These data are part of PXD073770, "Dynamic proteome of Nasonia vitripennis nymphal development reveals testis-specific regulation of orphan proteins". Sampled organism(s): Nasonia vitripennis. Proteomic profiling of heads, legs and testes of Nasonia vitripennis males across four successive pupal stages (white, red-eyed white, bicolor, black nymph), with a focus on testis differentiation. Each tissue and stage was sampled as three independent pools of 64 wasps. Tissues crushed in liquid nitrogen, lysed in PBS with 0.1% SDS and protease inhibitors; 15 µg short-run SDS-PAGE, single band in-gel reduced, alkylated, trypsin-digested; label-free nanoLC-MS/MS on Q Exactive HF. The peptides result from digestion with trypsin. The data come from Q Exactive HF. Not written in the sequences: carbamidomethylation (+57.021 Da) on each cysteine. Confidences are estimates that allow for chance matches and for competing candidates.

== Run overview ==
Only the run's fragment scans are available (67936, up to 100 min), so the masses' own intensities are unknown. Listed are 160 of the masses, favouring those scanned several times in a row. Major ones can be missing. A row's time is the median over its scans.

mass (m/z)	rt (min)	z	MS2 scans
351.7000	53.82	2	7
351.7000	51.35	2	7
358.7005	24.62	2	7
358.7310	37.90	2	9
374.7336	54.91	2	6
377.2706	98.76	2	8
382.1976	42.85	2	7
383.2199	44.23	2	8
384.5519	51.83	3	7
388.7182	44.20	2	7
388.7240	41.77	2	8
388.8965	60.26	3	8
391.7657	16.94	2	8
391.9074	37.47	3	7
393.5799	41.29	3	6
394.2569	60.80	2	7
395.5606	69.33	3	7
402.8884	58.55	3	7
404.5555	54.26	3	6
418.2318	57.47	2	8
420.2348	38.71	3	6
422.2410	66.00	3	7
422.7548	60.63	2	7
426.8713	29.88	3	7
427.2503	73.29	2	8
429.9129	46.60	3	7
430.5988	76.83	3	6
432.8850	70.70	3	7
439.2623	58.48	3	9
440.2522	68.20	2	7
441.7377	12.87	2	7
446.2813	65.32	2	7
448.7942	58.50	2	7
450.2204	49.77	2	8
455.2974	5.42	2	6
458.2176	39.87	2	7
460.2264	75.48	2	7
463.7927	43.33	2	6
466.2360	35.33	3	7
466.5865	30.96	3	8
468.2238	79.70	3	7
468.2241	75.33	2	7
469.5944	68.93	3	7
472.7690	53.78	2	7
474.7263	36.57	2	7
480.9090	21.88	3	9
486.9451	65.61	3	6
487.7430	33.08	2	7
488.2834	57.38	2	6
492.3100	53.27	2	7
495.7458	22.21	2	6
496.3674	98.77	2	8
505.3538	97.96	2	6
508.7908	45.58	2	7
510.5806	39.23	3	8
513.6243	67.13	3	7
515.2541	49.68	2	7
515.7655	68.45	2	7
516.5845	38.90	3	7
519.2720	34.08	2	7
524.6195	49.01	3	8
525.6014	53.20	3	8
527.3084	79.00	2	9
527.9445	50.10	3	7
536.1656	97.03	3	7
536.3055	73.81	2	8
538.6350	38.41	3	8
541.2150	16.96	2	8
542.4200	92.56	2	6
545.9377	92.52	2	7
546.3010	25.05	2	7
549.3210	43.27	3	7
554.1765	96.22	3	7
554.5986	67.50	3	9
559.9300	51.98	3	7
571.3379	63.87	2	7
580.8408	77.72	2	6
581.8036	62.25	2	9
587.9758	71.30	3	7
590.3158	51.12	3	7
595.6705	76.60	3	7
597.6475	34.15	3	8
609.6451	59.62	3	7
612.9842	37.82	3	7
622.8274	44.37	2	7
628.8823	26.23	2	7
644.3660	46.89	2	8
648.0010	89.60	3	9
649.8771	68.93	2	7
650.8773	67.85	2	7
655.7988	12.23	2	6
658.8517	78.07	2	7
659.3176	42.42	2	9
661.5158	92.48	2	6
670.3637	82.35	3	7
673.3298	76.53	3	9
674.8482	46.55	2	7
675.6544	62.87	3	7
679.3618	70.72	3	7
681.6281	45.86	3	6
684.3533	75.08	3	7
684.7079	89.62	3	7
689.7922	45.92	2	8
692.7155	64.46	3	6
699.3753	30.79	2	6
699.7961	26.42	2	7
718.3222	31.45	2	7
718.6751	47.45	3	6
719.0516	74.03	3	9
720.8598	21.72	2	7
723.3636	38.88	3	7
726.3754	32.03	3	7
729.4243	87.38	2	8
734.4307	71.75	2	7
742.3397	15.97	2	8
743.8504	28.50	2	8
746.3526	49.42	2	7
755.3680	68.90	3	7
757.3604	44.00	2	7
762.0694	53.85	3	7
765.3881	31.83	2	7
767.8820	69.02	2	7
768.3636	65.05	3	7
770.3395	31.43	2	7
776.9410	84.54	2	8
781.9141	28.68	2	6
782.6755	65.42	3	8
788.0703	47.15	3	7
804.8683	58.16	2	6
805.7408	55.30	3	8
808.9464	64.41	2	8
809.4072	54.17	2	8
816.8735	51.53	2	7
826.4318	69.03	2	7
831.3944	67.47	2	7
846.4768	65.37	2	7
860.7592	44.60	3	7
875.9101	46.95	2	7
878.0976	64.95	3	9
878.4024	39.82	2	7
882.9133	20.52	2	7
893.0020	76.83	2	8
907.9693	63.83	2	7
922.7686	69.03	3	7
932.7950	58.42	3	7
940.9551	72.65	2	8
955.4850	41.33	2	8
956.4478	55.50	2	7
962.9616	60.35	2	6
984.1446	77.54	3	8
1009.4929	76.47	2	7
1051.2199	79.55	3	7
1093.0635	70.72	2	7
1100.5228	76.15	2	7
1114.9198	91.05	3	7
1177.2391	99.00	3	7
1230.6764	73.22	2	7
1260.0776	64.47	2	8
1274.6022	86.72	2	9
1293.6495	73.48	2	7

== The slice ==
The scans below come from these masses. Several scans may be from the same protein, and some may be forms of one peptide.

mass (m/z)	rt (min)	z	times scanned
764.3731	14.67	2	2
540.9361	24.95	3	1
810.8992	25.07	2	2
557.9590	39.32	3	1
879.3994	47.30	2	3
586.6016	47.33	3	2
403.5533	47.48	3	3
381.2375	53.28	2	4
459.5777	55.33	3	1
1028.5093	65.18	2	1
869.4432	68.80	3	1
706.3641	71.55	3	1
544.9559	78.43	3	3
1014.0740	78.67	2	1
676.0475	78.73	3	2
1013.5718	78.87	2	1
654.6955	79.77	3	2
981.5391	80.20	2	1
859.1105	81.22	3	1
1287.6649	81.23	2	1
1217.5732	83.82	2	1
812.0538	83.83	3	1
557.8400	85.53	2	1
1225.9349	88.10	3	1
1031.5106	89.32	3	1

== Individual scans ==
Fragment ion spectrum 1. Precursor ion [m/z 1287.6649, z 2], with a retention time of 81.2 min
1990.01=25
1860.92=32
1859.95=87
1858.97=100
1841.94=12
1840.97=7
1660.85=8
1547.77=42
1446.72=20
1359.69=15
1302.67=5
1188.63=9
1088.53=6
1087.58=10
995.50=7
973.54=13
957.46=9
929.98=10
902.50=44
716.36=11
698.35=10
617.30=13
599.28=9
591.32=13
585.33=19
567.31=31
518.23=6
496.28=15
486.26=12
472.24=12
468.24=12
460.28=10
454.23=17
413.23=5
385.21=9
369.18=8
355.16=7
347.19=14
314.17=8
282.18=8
Peptide call: VVDASIMPTITSGNTNAPTLMIAEK
Estimated confidence: firm, 99%
From: Glucose-methanol-choline oxidoreductase N-terminal domain-containing protein (A0A7M7IUA2)
Explained peaks: b3 314.17; y3 347.19; b4 385.21; b5-H2O 454.23; y4 460.28; b5 472.24; b6-H2O 567.31; b6 585.33; y5 591.32; b7-H2O 698.35; b7 716.36; y8 902.50; y18++ 929.98; y9 973.54; y19++ 995.50; y10 1087.58; y11 1188.63; y12 1302.67; y13 1359.69; y14 1446.72; y15 1547.77; y16 1660.85; y18-NH3 1841.94; y18 1858.97; y19 1990.01

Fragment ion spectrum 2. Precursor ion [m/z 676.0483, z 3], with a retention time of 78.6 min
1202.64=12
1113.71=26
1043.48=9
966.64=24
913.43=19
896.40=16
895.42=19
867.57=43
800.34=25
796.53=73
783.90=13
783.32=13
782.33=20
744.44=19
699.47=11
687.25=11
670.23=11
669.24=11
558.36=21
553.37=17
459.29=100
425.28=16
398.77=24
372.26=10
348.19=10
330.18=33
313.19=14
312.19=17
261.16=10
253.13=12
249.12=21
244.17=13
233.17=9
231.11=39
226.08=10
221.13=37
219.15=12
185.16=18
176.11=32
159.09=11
Peptide call: QNEEGEIIFVAPTLLKPK
Estimated confidence: firm, 99%
From: Glucose-methanol-choline oxidoreductase N-terminal domain-containing protein (A0A7M7IUA2)
Explained peaks: b2-NH3 226.08; int IF-CO 233.17; y2 244.17; int IF 261.16; int PTL 312.19; y3 372.26; y7++ 398.77; int PTLL 425.28; int PTLLK 553.37; b6-H2O 669.24; b6-NH3 670.23; b6 687.25; y6 699.47; b7-H2O 782.33; b7-NH3 783.32; y7 796.53; b7 800.34; y8 867.57; b8-H2O 895.42; b8-NH3 896.40; b8 913.43; y9 966.64; b9-NH3 1043.48; y10 1113.71
Further peaks fit a co-eluting peptide: FTVIFDTGSSNLWVPSKK, 3+, precursor 676.03. Ions: b2 249.12; b3 348.19; y4 459.29; y5 558.36; y6 744.44

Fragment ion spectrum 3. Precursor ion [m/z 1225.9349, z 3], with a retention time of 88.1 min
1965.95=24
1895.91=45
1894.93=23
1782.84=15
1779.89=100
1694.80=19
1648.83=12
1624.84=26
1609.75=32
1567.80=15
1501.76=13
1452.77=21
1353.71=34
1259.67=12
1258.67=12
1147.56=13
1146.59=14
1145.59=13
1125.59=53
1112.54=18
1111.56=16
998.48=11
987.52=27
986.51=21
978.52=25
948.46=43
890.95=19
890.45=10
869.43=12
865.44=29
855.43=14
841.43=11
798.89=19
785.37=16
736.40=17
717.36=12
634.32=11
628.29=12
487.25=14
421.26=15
Peptide call: SAKPEDQIEIHANYLADPDDVEVFIESLDFVR at M+1
Estimated confidence: firm, 99%
From: Glucose-methanol-choline oxidoreductase N-terminal domain-containing protein (A0A7M7IUA2)
Explained peaks: y3 421.26; b6 628.29; b13++ 717.36; y6 736.40; b14++ 798.89; b15++ 855.43; y7 865.44; b8 869.43; y15++ 890.45; b16++ 890.95; b17++ 948.46; y8 978.52; b9 998.48; b10 1111.56; y19-H2O++ 1112.54; y9 1125.59; y11 1353.71; y12 1452.77; y13 1567.80; y29++ 1694.80; y15 1779.89; b17 1895.91; y17 1965.95

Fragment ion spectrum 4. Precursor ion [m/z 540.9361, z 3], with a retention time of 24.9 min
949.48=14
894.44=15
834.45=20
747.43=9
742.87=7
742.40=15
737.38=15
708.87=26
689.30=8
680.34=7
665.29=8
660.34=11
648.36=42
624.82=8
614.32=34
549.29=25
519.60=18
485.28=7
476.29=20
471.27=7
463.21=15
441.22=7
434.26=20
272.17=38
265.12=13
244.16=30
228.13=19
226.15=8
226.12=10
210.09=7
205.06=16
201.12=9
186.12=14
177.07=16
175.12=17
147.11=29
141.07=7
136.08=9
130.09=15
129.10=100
Peptide call: M(ox)GPAGNKDSVVDSSLK
Estimated confidence: firm, 99%
From: Glucose-methanol-choline oxidoreductase N-terminal domain-containing protein (A0A7M7IUA2)
Explained peaks: y1-H2O 129.10; y1-NH3 130.09; b2-CH4SO 141.07; y1 147.11; a2 177.07; b2 205.06; int GPA 226.12; y4 434.26; p-CH4SO+++ 519.60; y5 549.29; y12++ 624.82; y6 648.36; y13++ 660.34; y14++ 708.87; y15++ 737.38; y7 747.43; y8 834.45; y9 949.48

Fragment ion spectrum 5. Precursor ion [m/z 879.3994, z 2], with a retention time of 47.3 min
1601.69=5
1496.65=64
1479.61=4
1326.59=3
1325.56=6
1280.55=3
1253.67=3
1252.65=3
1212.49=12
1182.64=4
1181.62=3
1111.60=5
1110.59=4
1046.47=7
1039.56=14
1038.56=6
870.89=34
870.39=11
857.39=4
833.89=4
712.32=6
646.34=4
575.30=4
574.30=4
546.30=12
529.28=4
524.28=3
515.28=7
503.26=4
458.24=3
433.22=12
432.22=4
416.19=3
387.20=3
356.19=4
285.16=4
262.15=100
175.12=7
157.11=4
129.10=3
Peptide call: RFEIPGCGEYATDSR
Estimated confidence: firm, 99%
From: Glucose-methanol-choline oxidoreductase N-terminal domain-containing protein (A0A7M7IUA2)
Explained peaks: y1-H2O 157.11; y1 175.12; y2 262.15; b3-NH3 416.19; b3 433.22; b4-NH3 529.28; b4 546.30; y6 712.32; p-H2O++ 870.39; p-NH3++ 870.89; b9 1046.47; y11 1212.49; b13-NH3 1479.61; b13 1496.65; y14 1601.69

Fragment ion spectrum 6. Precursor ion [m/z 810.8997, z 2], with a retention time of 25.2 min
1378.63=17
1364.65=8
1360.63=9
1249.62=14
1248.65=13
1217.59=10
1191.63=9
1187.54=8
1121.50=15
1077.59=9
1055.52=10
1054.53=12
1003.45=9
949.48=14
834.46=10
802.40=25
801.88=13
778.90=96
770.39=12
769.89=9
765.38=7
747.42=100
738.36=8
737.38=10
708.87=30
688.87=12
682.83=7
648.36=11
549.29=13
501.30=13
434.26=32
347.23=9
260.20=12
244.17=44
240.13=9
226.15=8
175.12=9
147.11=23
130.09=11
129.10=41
Same neutral mass as scan 4, in a different charge state and at about the same time. The peaks in common include that scan's y1, y4, y5, y6, y8, y9, y14++ and y15++.
Peptide call: M(ox)GPAGNKDSVVDSSLK
Estimated confidence: firm, 99%
From: Glucose-methanol-choline oxidoreductase N-terminal domain-containing protein (A0A7M7IUA2)
Explained peaks: y1-H2O 129.10; y1-NH3 130.09; y1 147.11; y2 260.20; y3 347.23; y4 434.26; y5 549.29; y6 648.36; y14++ 708.87; y15++ 737.38; p-CH4SO++ 778.90; y8 834.46; y9 949.48; b12 1187.54; y11 1191.63; y12 1248.65

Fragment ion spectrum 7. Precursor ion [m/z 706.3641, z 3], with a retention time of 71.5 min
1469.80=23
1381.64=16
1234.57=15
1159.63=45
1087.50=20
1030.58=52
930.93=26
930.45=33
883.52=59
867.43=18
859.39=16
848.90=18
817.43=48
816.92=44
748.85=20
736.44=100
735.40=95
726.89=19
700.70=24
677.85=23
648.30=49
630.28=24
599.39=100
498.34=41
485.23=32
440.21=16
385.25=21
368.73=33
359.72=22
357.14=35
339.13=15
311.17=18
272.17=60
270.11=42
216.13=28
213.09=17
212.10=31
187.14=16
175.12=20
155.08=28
Peptide call: GPDSKYPNVEFFHTLIPR
Estimated confidence: firm, 98%
From: Glucose-methanol-choline oxidoreductase N-terminal domain-containing protein (A0A7M7IUA2)
Explained peaks: b2 155.08; y1 175.12; int PN 212.10; int PD 213.09; int SK 216.13; b3 270.11; y2 272.17; int PNV 311.17; b4-H2O 339.13; b4 357.14; y6-H2O++ 359.72; y6++ 368.73; y3 385.25; int PNVE 440.21; b5 485.23; y4 498.34; y5 599.39; b6 648.30; y12-NH3++ 726.89; y12++ 735.40; y6 736.44; y13++ 816.92; y13++ isotope 817.43; b8 859.39; y7 883.52; y8 1030.58; b10 1087.50; y9 1159.63; b11 1234.57; b12 1381.64; y12 1469.80

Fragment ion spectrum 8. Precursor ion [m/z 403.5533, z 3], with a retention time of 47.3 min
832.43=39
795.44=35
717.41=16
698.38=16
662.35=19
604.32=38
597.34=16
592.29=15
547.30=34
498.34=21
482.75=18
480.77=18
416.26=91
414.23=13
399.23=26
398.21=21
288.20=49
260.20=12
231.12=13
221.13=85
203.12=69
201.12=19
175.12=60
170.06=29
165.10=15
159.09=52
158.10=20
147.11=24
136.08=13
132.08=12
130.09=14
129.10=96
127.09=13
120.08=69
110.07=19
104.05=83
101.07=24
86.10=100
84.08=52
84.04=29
Peptide call: TFKDLGMQLR
Estimated confidence: firm, 99%
From: Glucose-methanol-choline oxidoreductase N-terminal domain-containing protein (A0A7M7IUA2)
Explained peaks: immonium Q-NH3 84.04; immonium K-NH3 84.08; immonium L/I 86.10; immonium Q 101.07; immonium M 104.05; immonium F 120.08; y1 175.12; a2 221.13; b2-H2O 231.12; y2 288.20; y3-NH3 399.23; int KDLG 414.23; y3 416.26; y8++ 480.77; y4 547.30; y5 604.32; b6 662.35; y6 717.41; y7 832.43

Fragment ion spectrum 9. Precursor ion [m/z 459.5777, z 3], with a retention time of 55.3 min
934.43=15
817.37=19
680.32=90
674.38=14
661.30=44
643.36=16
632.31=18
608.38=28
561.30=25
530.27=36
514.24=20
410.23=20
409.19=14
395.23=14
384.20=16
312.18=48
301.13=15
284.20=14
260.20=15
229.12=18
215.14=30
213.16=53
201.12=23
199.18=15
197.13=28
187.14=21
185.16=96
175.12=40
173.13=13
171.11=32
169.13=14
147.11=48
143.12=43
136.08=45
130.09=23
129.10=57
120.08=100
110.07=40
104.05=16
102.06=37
Peptide call: LGLLYHPTCFR
Estimated confidence: firm, 99%
From: Uncharacterized protein (A0A7M7ING5)
Explained peaks: immonium H 110.07; immonium F 120.08; immonium Y 136.08; a2 143.12; b2 171.11; y1 175.12; b3 284.20; y6++ 409.19; y10++ 632.31; y5 680.32; y6 817.37

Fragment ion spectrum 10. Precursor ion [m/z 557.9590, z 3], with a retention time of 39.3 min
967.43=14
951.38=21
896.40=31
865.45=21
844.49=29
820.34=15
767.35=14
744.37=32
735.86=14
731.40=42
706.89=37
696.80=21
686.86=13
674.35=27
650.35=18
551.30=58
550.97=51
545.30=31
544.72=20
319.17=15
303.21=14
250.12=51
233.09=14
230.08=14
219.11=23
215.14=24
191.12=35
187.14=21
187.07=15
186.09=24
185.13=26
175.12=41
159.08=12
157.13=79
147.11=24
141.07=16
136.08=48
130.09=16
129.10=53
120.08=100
Peptide call: ALDNANTQLGEIEKR
Estimated confidence: good, 90%
From: Structural maintenance of chromosomes protein (100117835, A0A7M6UNJ2)
Explained peaks: a2 157.13; y1 175.12; b2 185.13; y2 303.21; y12++ 686.86; y6 731.40; y13-NH3++ 735.86; y13++ 744.37; y7 844.49

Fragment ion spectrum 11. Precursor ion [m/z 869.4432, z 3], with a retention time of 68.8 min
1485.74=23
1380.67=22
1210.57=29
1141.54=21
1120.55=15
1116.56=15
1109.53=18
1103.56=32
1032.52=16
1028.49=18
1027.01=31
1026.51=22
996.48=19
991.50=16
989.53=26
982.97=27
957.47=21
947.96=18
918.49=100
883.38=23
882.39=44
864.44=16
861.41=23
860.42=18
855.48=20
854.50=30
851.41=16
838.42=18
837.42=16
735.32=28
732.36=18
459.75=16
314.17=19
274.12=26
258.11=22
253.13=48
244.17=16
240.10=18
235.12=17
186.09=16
Peptide call: VVDASIM(ox)PTITSGNTNAPTLM(ox)IAEK
Estimated confidence: tentative, 60%
Close rivals: anything else - tentative, 40%
From: Glucose-methanol-choline oxidoreductase N-terminal domain-containing protein (A0A7M7IUA2), if the peptide is right
Explained peaks: b3 314.17; y8++ 459.75; b7 732.36; y8 918.49; y9 989.53

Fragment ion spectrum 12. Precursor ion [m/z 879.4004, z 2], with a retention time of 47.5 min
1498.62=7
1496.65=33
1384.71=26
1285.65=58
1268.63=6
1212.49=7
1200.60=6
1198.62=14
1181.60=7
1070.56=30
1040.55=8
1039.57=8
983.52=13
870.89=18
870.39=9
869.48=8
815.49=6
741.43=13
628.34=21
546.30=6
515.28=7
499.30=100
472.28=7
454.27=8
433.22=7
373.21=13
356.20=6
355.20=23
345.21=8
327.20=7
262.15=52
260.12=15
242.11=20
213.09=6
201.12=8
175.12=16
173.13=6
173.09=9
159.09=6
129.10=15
Same precursor as scan 5 and at about the same time. The peaks in common include that scan's b3, b4, b13, y1, y2 and y11.
Peptide call: RFEIPGCGEYATDSR
Estimated confidence: good, 90%
From: Glucose-methanol-choline oxidoreductase N-terminal domain-containing protein (A0A7M7IUA2)
Explained peaks: y1 175.12; y2 262.15; b3 433.22; b4 546.30; p-H2O++ 870.39; p-NH3++ 870.89; y11 1212.49; b13 1496.65
Further peaks fit a co-eluting peptide: TASIVSQSNQLEPGAVR, 2+, precursor 878.96. Ions: b2 173.09; b3 260.12; b4 373.21; b5 472.28; y5 499.30; y6 628.34; y7 741.43; y9 983.52; y10 1070.56; y11 1198.62; y12 1285.65; y13 1384.71

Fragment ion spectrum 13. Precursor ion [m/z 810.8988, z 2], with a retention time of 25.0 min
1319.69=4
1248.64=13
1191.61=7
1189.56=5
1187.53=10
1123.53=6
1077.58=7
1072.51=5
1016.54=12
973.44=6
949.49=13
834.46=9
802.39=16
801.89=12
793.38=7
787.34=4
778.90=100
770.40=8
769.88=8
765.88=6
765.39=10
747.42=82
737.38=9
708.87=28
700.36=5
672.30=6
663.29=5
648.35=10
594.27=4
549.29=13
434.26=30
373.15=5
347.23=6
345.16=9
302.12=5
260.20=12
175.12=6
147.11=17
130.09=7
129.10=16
Same precursor as scan 6 and at about the same time. The peaks in common include that scan's y5, y6, y8, y9, y11, y12, y14++ and y15++.
Peptide call: M(ox)GPAGNKDSVVDSSLK
Estimated confidence: firm, 99%
From: Glucose-methanol-choline oxidoreductase N-terminal domain-containing protein (A0A7M7IUA2)
Explained peaks: y1-H2O 129.10; y1-NH3 130.09; y1 147.11; y2 260.20; b3 302.12; a4 345.16; y3 347.23; b4 373.15; y4 434.26; y5 549.29; b12++ 594.27; y6 648.35; b14-H2O++ 672.30; y14-NH3++ 700.36; y14++ 708.87; y15++ 737.38; y7 747.42; p-CH4SO++ 778.90; b8 787.34; p-H2O++ 801.89; p-NH3++ 802.39; y8 834.46; y9 949.49; b10 973.44; b11 1072.51; y10 1077.58; b12-CH4SO 1123.53; b12 1187.53; y11 1191.61; y12 1248.64; y13 1319.69

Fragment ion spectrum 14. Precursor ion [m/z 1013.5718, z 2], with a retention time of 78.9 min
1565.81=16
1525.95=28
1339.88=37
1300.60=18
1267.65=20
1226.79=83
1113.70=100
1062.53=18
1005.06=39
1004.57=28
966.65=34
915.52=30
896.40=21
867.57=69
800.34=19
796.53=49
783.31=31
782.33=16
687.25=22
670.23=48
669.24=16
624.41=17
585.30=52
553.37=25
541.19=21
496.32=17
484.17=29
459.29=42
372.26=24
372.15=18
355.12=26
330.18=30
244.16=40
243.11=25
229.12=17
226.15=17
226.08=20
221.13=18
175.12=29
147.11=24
Same neutral mass as scan 2, at another charge and at about the same time. Recurring here: that scan's b6, b7, y2, y3, y7, y8, y9 and y10.
Peptide call: QNEEGEIIFVAPTLLKPK
Estimated confidence: good, 90%
From: Glucose-methanol-choline oxidoreductase N-terminal domain-containing protein (A0A7M7IUA2)
Explained peaks: y1 147.11; b2-NH3 226.08; y2-H2O 226.15; b2 243.11; y2 244.16; b3-NH3 355.12; b3 372.15; y3 372.26; b4-NH3 484.17; b5-NH3 541.19; int PTLLK 553.37; b6-H2O 669.24; b6-NH3 670.23; b6 687.25; b7-H2O 782.33; b7-NH3 783.31; y7 796.53; b7 800.34; y8 867.57; b8-NH3 896.40; y9 966.65; p-H2O++ 1004.57; p-NH3++ 1005.06; y10 1113.70; y11 1226.79; y12 1339.88; y14 1525.95

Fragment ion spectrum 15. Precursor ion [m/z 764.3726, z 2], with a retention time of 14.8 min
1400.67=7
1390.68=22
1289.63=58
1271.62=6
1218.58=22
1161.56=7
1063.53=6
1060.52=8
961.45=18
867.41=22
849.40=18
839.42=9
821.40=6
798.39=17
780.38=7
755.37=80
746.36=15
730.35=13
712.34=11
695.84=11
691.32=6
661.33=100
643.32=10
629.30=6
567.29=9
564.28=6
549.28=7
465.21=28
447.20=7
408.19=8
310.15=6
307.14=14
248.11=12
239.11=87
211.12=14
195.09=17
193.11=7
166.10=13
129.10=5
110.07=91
Peptide call: HTAGTVYHPVGTCK
Estimated confidence: firm, 99%
From: Glucose-methanol-choline oxidoreductase N-terminal domain-containing protein (A0A7M7IUA2)
Explained peaks: immonium H 110.07; y1-H2O 129.10; a2 211.12; b2 239.11; y2 307.14; b3 310.15; y3 408.19; y4-H2O 447.20; y4 465.21; b6-H2O 549.28; y5 564.28; b6 567.29; y6-H2O 643.32; y6 661.33; b13++ 691.32; y13++ 695.84; b7-H2O 712.34; b7 730.35; p-H2O++ 755.37; y7-H2O 780.38; y7 798.39; a8 839.42; b8-H2O 849.40; b8 867.41; y8 961.45; y9 1060.52; b10 1063.53; y10 1161.56; y11 1218.58; y12-H2O 1271.62; y12 1289.63; y13 1390.68

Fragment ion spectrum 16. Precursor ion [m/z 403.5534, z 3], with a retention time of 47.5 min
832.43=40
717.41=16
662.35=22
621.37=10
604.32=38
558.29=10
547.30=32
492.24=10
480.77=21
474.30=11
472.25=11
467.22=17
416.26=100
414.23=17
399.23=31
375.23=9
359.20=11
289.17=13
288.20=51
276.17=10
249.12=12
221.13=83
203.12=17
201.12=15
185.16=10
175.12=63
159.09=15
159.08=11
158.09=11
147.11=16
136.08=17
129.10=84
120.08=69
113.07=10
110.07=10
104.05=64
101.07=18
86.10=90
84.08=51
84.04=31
The same precursor as scan 8 and at about the same time. The peaks in common include that scan's y1, y2, y3, y4, y5, y6, y7 and y8++.
Peptide call: TFKDLGMQLR
Estimated confidence: firm, 99%
From: Glucose-methanol-choline oxidoreductase N-terminal domain-containing protein (A0A7M7IUA2)
Explained peaks: immonium Q-NH3 84.04; immonium K-NH3 84.08; immonium L/I 86.10; immonium Q 101.07; immonium M 104.05; immonium F 120.08; y1-NH3 158.09; y1 175.12; a2 221.13; b2 249.12; int FK 276.17; y2 288.20; y3-NH3 399.23; int KDLG 414.23; y3 416.26; y8-NH3++ 472.25; y8++ 480.77; b4 492.24; y4 547.30; y5 604.32; b6 662.35; y6 717.41; y7 832.43

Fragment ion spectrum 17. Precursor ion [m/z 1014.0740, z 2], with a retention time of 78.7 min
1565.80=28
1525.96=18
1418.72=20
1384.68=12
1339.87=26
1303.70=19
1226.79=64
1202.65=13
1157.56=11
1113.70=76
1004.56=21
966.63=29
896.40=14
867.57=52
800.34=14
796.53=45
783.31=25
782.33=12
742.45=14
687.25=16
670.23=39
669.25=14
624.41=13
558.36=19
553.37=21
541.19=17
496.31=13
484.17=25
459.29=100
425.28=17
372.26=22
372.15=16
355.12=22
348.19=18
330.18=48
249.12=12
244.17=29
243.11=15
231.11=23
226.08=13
Peptide call: QNEEGEIIFVAPTLLKPK at M+1
Estimated confidence: firm, 99%
From: Glucose-methanol-choline oxidoreductase N-terminal domain-containing protein (A0A7M7IUA2)
Explained peaks: b2-NH3 226.08; b2 243.11; y2 244.17; b3-NH3 355.12; b3 372.15; y3 372.26; int PTLL 425.28; b4-NH3 484.17; b5-NH3 541.19; int PTLLK 553.37; b6-H2O 669.25; b6-NH3 670.23; b6 687.25; b7-H2O 782.33; b7-NH3 783.31; y7 796.53; b7 800.34; y8 867.57; b8-NH3 896.40; y9 966.63; p-H2O++ 1004.56; y10 1113.70; y11 1226.79; y12 1339.87

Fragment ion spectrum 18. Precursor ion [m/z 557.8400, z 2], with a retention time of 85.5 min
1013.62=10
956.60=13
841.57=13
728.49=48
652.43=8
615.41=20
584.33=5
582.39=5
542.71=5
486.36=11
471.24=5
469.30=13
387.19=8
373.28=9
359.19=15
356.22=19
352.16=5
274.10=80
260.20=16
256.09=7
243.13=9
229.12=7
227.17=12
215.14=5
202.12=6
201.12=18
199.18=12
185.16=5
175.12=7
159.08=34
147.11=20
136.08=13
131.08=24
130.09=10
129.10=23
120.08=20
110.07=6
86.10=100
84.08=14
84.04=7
Peptide call: TGDIIELLLK
Estimated confidence: firm, 99%
From: valine--tRNA ligase (A0A7M7QNL2)
Explained peaks: immonium E-H2O 84.04; immonium K-NH3 84.08; immonium L/I 86.10; y1-H2O 129.10; y1-NH3 130.09; a2 131.08; y1 147.11; b2 159.08; int II-CO 199.18; int DI-CO 201.12; int IE-CO 215.14; int II 227.17; int DI 229.12; int IE 243.13; b3-H2O 256.09; y2 260.20; b3 274.10; int IIE 356.22; a4 359.19; y3 373.28; b4 387.19; int IIEL 469.30; int DIIE 471.24; y4 486.36; y5 615.41; y6 728.49; y7 841.57; y8 956.60; y9 1013.62

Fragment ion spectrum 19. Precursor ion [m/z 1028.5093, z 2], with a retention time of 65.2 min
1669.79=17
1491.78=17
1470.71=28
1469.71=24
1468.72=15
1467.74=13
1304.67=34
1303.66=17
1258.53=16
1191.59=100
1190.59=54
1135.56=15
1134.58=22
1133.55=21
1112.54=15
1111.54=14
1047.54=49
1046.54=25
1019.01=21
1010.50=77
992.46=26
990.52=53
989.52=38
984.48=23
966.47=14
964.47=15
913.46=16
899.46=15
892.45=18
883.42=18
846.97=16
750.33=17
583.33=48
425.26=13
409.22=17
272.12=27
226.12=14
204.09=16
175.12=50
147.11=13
Peptide call: GDVLSDYIGSGPPPDTGLHR at M+3
Estimated confidence: firm, 99%
From: Uncharacterized protein (100117585, A0A7M7G3Y8)
Explained peaks: y1 175.12; b3 272.12; int TGLH 409.22; y3 425.26; y5 583.33; b7 750.33; y8 892.45; y9 989.52; y9 isotope 990.52; y10 1046.54; y10 isotope 1047.54; y11 1133.55; y12 1190.59; y12 isotope 1191.59; y13 1303.66

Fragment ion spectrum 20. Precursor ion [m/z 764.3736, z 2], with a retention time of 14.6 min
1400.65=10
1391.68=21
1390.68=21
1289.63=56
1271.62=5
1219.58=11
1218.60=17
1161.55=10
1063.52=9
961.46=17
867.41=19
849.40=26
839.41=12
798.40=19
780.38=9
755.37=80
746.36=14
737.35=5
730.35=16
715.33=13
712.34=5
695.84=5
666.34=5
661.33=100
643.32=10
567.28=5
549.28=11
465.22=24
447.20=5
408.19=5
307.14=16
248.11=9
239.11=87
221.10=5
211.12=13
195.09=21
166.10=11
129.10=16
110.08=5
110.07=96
Same precursor as scan 15 and at about the same time. Recurring here: scan 15's y6, y7, y8, y10, y11, y12, y13 and y13++.
Peptide call: HTAGTVYHPVGTCK
Estimated confidence: firm, 99%
From: Glucose-methanol-choline oxidoreductase N-terminal domain-containing protein (A0A7M7IUA2)
Explained peaks: immonium H 110.07; y1-H2O 129.10; a2 211.12; b2-H2O 221.10; b2 239.11; y2 307.14; y3 408.19; y4-H2O 447.20; y4 465.22; b6-H2O 549.28; b6 567.28; y6-H2O 643.32; y6 661.33; y13++ 695.84; b7-H2O 712.34; b7 730.35; p-H2O++ 755.37; y7-H2O 780.38; y7 798.40; a8 839.41; b8-H2O 849.40; b8 867.41; y8 961.46; b10 1063.52; y10 1161.55; y11 1218.60; y12-H2O 1271.62; y12 1289.63; y13 1390.68; y13 isotope 1391.68

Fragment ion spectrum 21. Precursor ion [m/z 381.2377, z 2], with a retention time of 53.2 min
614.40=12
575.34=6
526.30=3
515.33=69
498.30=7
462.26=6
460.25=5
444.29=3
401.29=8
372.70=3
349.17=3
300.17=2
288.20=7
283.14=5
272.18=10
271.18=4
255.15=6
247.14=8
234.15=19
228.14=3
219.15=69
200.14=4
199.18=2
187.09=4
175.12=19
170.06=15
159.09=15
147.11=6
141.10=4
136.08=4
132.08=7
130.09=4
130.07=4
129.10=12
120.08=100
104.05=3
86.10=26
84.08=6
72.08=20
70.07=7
Peptide call: FIGVGIR
Estimated confidence: good, 95%
From: Structural maintenance of chromosomes protein (100117835, A0A7M6UNJ2)
Explained peaks: immonium V 72.08; immonium L/I 86.10; immonium F 120.08; y1 175.12; y2-NH3 271.18; y2 288.20; b3-H2O 300.17; y4 444.29; y6 614.40

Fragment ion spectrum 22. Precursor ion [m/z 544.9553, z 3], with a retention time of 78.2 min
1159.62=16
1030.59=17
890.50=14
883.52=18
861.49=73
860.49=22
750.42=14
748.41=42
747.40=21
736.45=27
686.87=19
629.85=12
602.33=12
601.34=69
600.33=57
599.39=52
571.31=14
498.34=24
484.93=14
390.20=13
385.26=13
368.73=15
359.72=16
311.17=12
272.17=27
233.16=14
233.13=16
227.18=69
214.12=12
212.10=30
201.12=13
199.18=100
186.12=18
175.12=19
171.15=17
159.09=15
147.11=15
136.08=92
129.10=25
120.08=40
Relative to scan 7, the neutral mass is about 484.23 Da lighter. Shared peaks include that scan's y3, y4, y5, y6, y6++, y7, y8 and y9.
Peptide call: YPNVEFFHTLIPR
Estimated confidence: firm, 99%
From: Glucose-methanol-choline oxidoreductase N-terminal domain-containing protein (A0A7M7IUA2)
Explained peaks: immonium F 120.08; immonium Y 136.08; y1 175.12; a2 233.13; y2 272.17; int PNV 311.17; y6-H2O++ 359.72; y6++ 368.73; y3 385.26; y4 498.34; y9-H2O++ 571.31; y5 599.39; y10++ 629.85; y11++ 686.87; y6 736.45; y7 883.52; y8 1030.59; y9 1159.62

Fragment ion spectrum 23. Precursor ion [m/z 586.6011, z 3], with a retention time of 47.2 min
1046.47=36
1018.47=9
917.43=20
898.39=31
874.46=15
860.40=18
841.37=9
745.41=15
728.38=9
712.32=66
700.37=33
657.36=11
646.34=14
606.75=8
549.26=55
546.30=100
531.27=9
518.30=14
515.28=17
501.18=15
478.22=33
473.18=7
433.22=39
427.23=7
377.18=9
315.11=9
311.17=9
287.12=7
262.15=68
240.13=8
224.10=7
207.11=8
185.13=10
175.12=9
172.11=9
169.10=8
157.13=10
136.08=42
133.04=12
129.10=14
The same neutral mass as scan 5, in a different charge state and at about the same time. The peaks in common include that scan's b3, b4, b9, y1, y2 and y6.
Peptide call: RFEIPGCGEYATDSR
Estimated confidence: firm, 99%
From: Glucose-methanol-choline oxidoreductase N-terminal domain-containing protein (A0A7M7IUA2)
Explained peaks: immonium C(cam) 133.04; immonium Y 136.08; y1 175.12; y2 262.15; int PGC 315.11; y3 377.18; b3 433.22; y4 478.22; int PGCGE 501.18; a4 518.30; b4 546.30; y5 549.26; y11++ 606.75; b6 700.37; y6 712.32; y7 841.37; b7 860.40; y8 898.39; b8 917.43; a9 1018.47; b9 1046.47

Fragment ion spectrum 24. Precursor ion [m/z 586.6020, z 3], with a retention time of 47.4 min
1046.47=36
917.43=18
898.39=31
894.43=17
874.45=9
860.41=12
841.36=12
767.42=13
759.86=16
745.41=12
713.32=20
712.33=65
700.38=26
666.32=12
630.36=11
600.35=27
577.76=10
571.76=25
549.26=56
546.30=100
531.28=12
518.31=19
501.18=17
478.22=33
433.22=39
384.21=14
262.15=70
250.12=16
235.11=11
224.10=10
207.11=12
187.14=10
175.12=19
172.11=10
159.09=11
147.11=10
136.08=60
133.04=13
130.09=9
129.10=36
Same neutral mass as scan 5, at another charge and at about the same time. Shared peaks include scan 5's b3, b4, b9, y1, y2 and y6.
Peptide call: RFEIPGCGEYATDSR
Estimated confidence: firm, 99%
From: Glucose-methanol-choline oxidoreductase N-terminal domain-containing protein (A0A7M7IUA2)
Explained peaks: immonium C(cam) 133.04; immonium Y 136.08; y1 175.12; int YA-CO 207.11; int YA 235.11; y2 262.15; b3 433.22; y4 478.22; int PGCGE 501.18; a4 518.31; b4 546.30; y5 549.26; b6 700.38; y6 712.33; y7 841.36; b7 860.41; y8 898.39; b8 917.43; b9 1046.47

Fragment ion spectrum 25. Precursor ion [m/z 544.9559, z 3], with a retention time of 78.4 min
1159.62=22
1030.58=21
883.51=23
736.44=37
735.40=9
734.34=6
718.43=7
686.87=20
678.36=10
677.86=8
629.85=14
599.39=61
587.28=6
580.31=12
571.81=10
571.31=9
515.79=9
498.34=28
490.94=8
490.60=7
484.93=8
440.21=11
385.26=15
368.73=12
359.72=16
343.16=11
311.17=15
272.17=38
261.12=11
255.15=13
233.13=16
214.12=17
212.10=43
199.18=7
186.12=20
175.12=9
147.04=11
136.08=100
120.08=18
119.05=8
The same precursor as scan 22 and at about the same time. The peaks in common include that scan's y5, y6, y6++, y7, y8, y9, y10++ and y11++.
Peptide call: YPNVEFFHTLIPR
Estimated confidence: firm, 99%
From: Glucose-methanol-choline oxidoreductase N-terminal domain-containing protein (A0A7M7IUA2)
Explained peaks: immonium F 120.08; immonium Y 136.08; y1 175.12; int NV-CO 186.12; int PN 212.10; int NV 214.12; a2 233.13; y2-NH3 255.15; b2 261.12; y2 272.17; int PNV 311.17; int NVE 343.16; y6-H2O++ 359.72; y6++ 368.73; y3 385.26; int PNVE 440.21; y12+++ 490.60; y12+++ isotope 490.94; y4 498.34; y8++ 515.79; y9-H2O++ 571.31; y9-H2O++ isotope 571.81; y9++ 580.31; int PNVEF 587.28; y5 599.39; y10++ 629.85; y11-H2O++ 677.86; y11-NH3++ 678.36; y11++ 686.87; y6-H2O 718.43; int PNVEFF 734.34; y12++ 735.40; y6 736.44; y7 883.51; y8 1030.58; y9 1159.62

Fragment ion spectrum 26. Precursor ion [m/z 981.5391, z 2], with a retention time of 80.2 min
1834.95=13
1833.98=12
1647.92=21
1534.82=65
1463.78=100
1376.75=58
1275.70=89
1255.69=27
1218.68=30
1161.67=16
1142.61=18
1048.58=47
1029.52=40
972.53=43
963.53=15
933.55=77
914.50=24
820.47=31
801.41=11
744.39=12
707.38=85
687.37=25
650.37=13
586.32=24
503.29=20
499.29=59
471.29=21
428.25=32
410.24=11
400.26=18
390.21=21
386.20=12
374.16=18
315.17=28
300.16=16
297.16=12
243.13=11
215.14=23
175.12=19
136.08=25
Peptide call: KGELASTGGIDLIGFINTR
Estimated confidence: firm, 99%
From: Glucose-methanol-choline oxidoreductase N-terminal domain-containing protein (A0A7M7IUA2)
Explained peaks: y1 175.12; int EL-CO 215.14; int EL 243.13; b3-H2O 297.16; int GEL 300.16; b3 315.17; y3 390.21; a4 400.26; b4-H2O 410.24; b4 428.25; a5 471.29; b5 499.29; y4 503.29; b6 586.32; y5 650.37; b7 687.37; y6 707.38; b8 744.39; b9 801.41; y7 820.47; b10 914.50; y8 933.55; p-H2O++ 972.53; b11 1029.52; y9 1048.58; b12 1142.61; y10 1161.67; y11 1218.68; b13 1255.69; y12 1275.70; y13 1376.75; y14 1463.78; y15 1534.82; y16 1647.92; y18 1833.98

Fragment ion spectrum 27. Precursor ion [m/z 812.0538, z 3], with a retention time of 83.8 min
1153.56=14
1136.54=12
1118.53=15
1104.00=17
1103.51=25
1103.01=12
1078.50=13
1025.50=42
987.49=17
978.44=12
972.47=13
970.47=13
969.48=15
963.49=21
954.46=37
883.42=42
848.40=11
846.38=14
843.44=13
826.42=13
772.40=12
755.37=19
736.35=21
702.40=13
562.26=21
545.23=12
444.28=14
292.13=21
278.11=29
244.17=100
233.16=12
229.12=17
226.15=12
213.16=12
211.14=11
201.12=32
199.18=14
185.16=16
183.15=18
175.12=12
Peptide call: YNLGNPIAGSMYQAAFDDYVPK
Estimated confidence: firm, 99%
From: Uncharacterized protein (100117585, A0A7M7G3Y8)
Explained peaks: int PI-CO 183.15; int PI 211.14; y2-H2O 226.15; y2 244.17; b2 278.11; int YQ 292.13; b5-NH3 545.23; b5 562.26; y6 736.35; b7-NH3 755.37; b7 772.40; b8-NH3 826.42; b8 843.44; y7 883.42; y8 954.46; b10-H2O 969.48; b10-NH3 970.47; b10 987.49; y9 1025.50; b11 1118.53; y10 1153.56

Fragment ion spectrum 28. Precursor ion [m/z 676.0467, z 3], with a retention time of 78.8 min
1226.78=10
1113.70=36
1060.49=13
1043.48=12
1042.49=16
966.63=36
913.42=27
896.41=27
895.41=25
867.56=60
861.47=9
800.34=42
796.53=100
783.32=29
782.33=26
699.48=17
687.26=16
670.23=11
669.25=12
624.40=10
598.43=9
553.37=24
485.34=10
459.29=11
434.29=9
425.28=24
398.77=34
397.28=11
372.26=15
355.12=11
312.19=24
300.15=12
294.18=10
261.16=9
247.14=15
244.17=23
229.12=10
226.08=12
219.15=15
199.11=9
Same precursor as scan 2 and at about the same time. Recurring here: scan 2's y2, y3, y6, y7, y7++, y8, y9 and y10.
Peptide call: QNEEGEIIFVAPTLLKPK
Estimated confidence: firm, 99%
From: Glucose-methanol-choline oxidoreductase N-terminal domain-containing protein (A0A7M7IUA2)
Explained peaks: int PT 199.11; int FV-CO 219.15; b2-NH3 226.08; y2 244.17; int FV 247.14; int IF 261.16; int PTL-H2O 294.18; int GEI 300.15; int PTL 312.19; b3-NH3 355.12; y3 372.26; y7++ 398.77; y8-H2O++ 425.28; y8++ 434.29; y4 485.34; int PTLLK 553.37; y5 598.43; b6-H2O 669.25; b6-NH3 670.23; b6 687.26; y6 699.48; b7-H2O 782.33; b7-NH3 783.32; y7 796.53; b7 800.34; y8 867.56; b8-H2O 895.41; b8 913.42; y9 966.63; b9-H2O 1042.49; b9 1060.49; y10 1113.70; y11 1226.78

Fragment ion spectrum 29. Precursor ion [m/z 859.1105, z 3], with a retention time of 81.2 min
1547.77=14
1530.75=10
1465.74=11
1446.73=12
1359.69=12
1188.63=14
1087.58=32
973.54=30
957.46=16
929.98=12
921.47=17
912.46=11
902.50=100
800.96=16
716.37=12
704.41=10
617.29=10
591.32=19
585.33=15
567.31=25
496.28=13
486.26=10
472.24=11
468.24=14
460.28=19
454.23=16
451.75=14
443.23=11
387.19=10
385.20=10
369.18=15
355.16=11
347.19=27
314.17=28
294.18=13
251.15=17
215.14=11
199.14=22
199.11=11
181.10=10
Peptide call: VVDASIMPTITSGNTNAPTLMIAEK at M+1
Estimated confidence: firm, 99%
From: Glucose-methanol-choline oxidoreductase N-terminal domain-containing protein (A0A7M7IUA2)
Explained peaks: int PT-H2O 181.10; int PT 199.11; b2 199.14; int TI 215.14; b3 314.17; y3 347.19; b4 385.20; int DASI 387.19; int IMPT 443.23; y8++ 451.75; b5-H2O 454.23; y4 460.28; b5 472.24; b6-H2O 567.31; y5 591.32; y6 704.41; b7 716.37; y8 902.50; y18-NH3++ 921.47; y18++ 929.98; y9 973.54; y10 1087.58; y11 1188.63; y13 1359.69; y14 1446.73; y15-NH3 1530.75; y15 1547.77

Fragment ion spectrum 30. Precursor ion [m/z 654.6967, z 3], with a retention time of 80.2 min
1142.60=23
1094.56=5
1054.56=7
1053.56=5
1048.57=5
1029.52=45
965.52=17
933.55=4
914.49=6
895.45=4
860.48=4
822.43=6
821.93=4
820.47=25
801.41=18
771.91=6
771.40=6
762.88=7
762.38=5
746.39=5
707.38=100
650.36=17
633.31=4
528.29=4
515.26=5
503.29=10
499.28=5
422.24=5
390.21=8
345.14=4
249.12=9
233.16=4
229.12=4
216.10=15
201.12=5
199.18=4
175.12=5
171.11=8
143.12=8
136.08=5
Same neutral mass as scan 26, in a different charge state and at about the same time. Shared peaks include that scan's y1, y3, y4, y5, y6, y7, y8 and y9.
Peptide call: KGELASTGGIDLIGFINTR
Estimated confidence: firm, 99%
From: Glucose-methanol-choline oxidoreductase N-terminal domain-containing protein (A0A7M7IUA2)
Explained peaks: int GI-CO 143.12; int GI 171.11; y1 175.12; int ID-CO 201.12; int NT 216.10; int ID 229.12; y3 390.21; b5 499.28; y4 503.29; b11++ 515.26; y5 650.36; y6 707.38; b9 801.41; y7 820.47; b10 914.49; y8 933.55; b11 1029.52; y9 1048.57; b12 1142.60

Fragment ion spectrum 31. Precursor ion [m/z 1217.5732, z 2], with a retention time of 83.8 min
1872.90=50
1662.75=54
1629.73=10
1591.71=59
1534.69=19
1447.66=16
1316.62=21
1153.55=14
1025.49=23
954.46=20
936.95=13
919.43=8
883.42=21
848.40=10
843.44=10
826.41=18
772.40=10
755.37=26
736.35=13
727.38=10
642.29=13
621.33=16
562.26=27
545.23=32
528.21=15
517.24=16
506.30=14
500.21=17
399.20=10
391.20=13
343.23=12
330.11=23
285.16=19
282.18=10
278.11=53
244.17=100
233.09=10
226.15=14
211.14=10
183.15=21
Same neutral mass as scan 27, in a different charge state and at about the same time. Recurring here: that scan's b7, b8, y2, y6, y7, y8, y9 and y10.
Peptide call: YNLGNPIAGSMYQAAFDDYVPK
Estimated confidence: firm, 99%
From: Uncharacterized protein (100117585, A0A7M7G3Y8)
Explained peaks: int PI-CO 183.15; int PI 211.14; y2-H2O 226.15; y2 244.17; b2 278.11; int PIA 282.18; int NLG 285.16; y3 343.23; b3 391.20; int NLGN 399.20; y4 506.30; b5-NH3 545.23; b5 562.26; y5 621.33; b6-NH3 642.29; y6 736.35; b7-NH3 755.37; b7 772.40; b8-NH3 826.41; b8 843.44; y7 883.42; y17++ 936.95; y8 954.46; y9 1025.49; y10 1153.55; y11 1316.62; y12 1447.66; y13 1534.69; y14 1591.71; y15 1662.75; y17 1872.90

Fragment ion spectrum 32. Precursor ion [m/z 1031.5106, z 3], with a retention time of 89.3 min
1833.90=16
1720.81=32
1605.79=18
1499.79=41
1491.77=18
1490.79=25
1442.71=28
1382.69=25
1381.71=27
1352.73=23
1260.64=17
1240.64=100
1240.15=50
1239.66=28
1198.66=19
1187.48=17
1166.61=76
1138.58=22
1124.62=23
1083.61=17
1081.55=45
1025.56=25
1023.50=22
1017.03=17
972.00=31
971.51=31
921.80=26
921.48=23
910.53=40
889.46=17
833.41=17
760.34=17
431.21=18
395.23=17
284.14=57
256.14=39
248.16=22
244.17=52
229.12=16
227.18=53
Peptide call: unidentified

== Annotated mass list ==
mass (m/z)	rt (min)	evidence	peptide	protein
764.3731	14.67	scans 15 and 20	HTAGTVYHPVGTCK	Glucose-methanol-choline oxidoreductase N-terminal domain-containing protein (A0A7M7IUA2)
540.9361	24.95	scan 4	M(ox)GPAGNKDSVVDSSLK	Glucose-methanol-choline oxidoreductase N-terminal domain-containing protein (A0A7M7IUA2)
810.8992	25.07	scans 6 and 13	M(ox)GPAGNKDSVVDSSLK	Glucose-methanol-choline oxidoreductase N-terminal domain-containing protein (A0A7M7IUA2)
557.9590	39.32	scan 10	ALDNANTQLGEIEKR	Structural maintenance of chromosomes protein (A0A7M6UNJ2)
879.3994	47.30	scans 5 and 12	RFEIPGCGEYATDSR	Glucose-methanol-choline oxidoreductase N-terminal domain-containing protein (A0A7M7IUA2)
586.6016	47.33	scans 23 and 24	RFEIPGCGEYATDSR	Glucose-methanol-choline oxidoreductase N-terminal domain-containing protein (A0A7M7IUA2)
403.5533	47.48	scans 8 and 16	TFKDLGMQLR	Glucose-methanol-choline oxidoreductase N-terminal domain-containing protein (A0A7M7IUA2)
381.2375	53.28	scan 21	FIGVGIR	Structural maintenance of chromosomes protein (A0A7M6UNJ2)
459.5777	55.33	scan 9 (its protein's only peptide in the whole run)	LGLLYHPTCFR	Uncharacterized protein (A0A7M7ING5) (rests on one peptide)
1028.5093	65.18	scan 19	GDVLSDYIGSGPPPDTGLHR at M+3	Uncharacterized protein (A0A7M7G3Y8)
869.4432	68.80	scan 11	VVDASIM(ox)PTITSGNTNAPTLM(ox)IAEK (uncertain)	Glucose-methanol-choline oxidoreductase N-terminal domain-containing protein (A0A7M7IUA2), if the peptide is right
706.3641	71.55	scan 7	GPDSKYPNVEFFHTLIPR	Glucose-methanol-choline oxidoreductase N-terminal domain-containing protein (A0A7M7IUA2)
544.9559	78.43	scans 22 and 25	YPNVEFFHTLIPR	Glucose-methanol-choline oxidoreductase N-terminal domain-containing protein (A0A7M7IUA2)
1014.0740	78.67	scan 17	QNEEGEIIFVAPTLLKPK at M+1	Glucose-methanol-choline oxidoreductase N-terminal domain-containing protein (A0A7M7IUA2)
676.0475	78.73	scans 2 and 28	QNEEGEIIFVAPTLLKPK	Glucose-methanol-choline oxidoreductase N-terminal domain-containing protein (A0A7M7IUA2)
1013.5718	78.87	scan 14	QNEEGEIIFVAPTLLKPK	Glucose-methanol-choline oxidoreductase N-terminal domain-containing protein (A0A7M7IUA2)
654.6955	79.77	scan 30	KGELASTGGIDLIGFINTR	Glucose-methanol-choline oxidoreductase N-terminal domain-containing protein (A0A7M7IUA2)
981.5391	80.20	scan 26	KGELASTGGIDLIGFINTR	Glucose-methanol-choline oxidoreductase N-terminal domain-containing protein (A0A7M7IUA2)
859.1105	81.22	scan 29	VVDASIMPTITSGNTNAPTLMIAEK at M+1	Glucose-methanol-choline oxidoreductase N-terminal domain-containing protein (A0A7M7IUA2)
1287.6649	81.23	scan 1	VVDASIMPTITSGNTNAPTLMIAEK	Glucose-methanol-choline oxidoreductase N-terminal domain-containing protein (A0A7M7IUA2)
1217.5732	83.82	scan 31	YNLGNPIAGSMYQAAFDDYVPK	Uncharacterized protein (A0A7M7G3Y8)
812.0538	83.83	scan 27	YNLGNPIAGSMYQAAFDDYVPK	Uncharacterized protein (A0A7M7G3Y8)
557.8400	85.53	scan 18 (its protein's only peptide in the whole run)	TGDIIELLLK	valine--tRNA ligase (A0A7M7QNL2) (rests on one peptide)
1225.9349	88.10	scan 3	SAKPEDQIEIHANYLADPDDVEVFIESLDFVR at M+1	Glucose-methanol-choline oxidoreductase N-terminal domain-containing protein (A0A7M7IUA2)
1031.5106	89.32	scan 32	unlabelled	-

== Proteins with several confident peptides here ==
- Scans 1, 2, 3, 4, 5, 6, 7, 8, 12, 13, 14, 15, 16, 17, 20, 22, 23, 24, 25, 26, 28, 29 and 30: 10 peptides of Glucose-methanol-choline oxidoreductase N-terminal domain-containing protein (A0A7M7IUA2). These scans cover residues 465-501, 527-544, 553-584, 591-615, 624-653 and 662-686 of its 701 residues. Scan 11 may belong here too.
- Scans 10 and 21: 2 peptides of Structural maintenance of chromosomes protein (100117835, A0A7M6UNJ2). These scans cover residues 857-871 and 1079-1085 of its 1203 residues.
- Scans 19, 27 and 31: 2 peptides of Uncharacterized protein (100117585, A0A7M7G3Y8). These scans cover residues 123-142 and 181-202 of its 209 residues.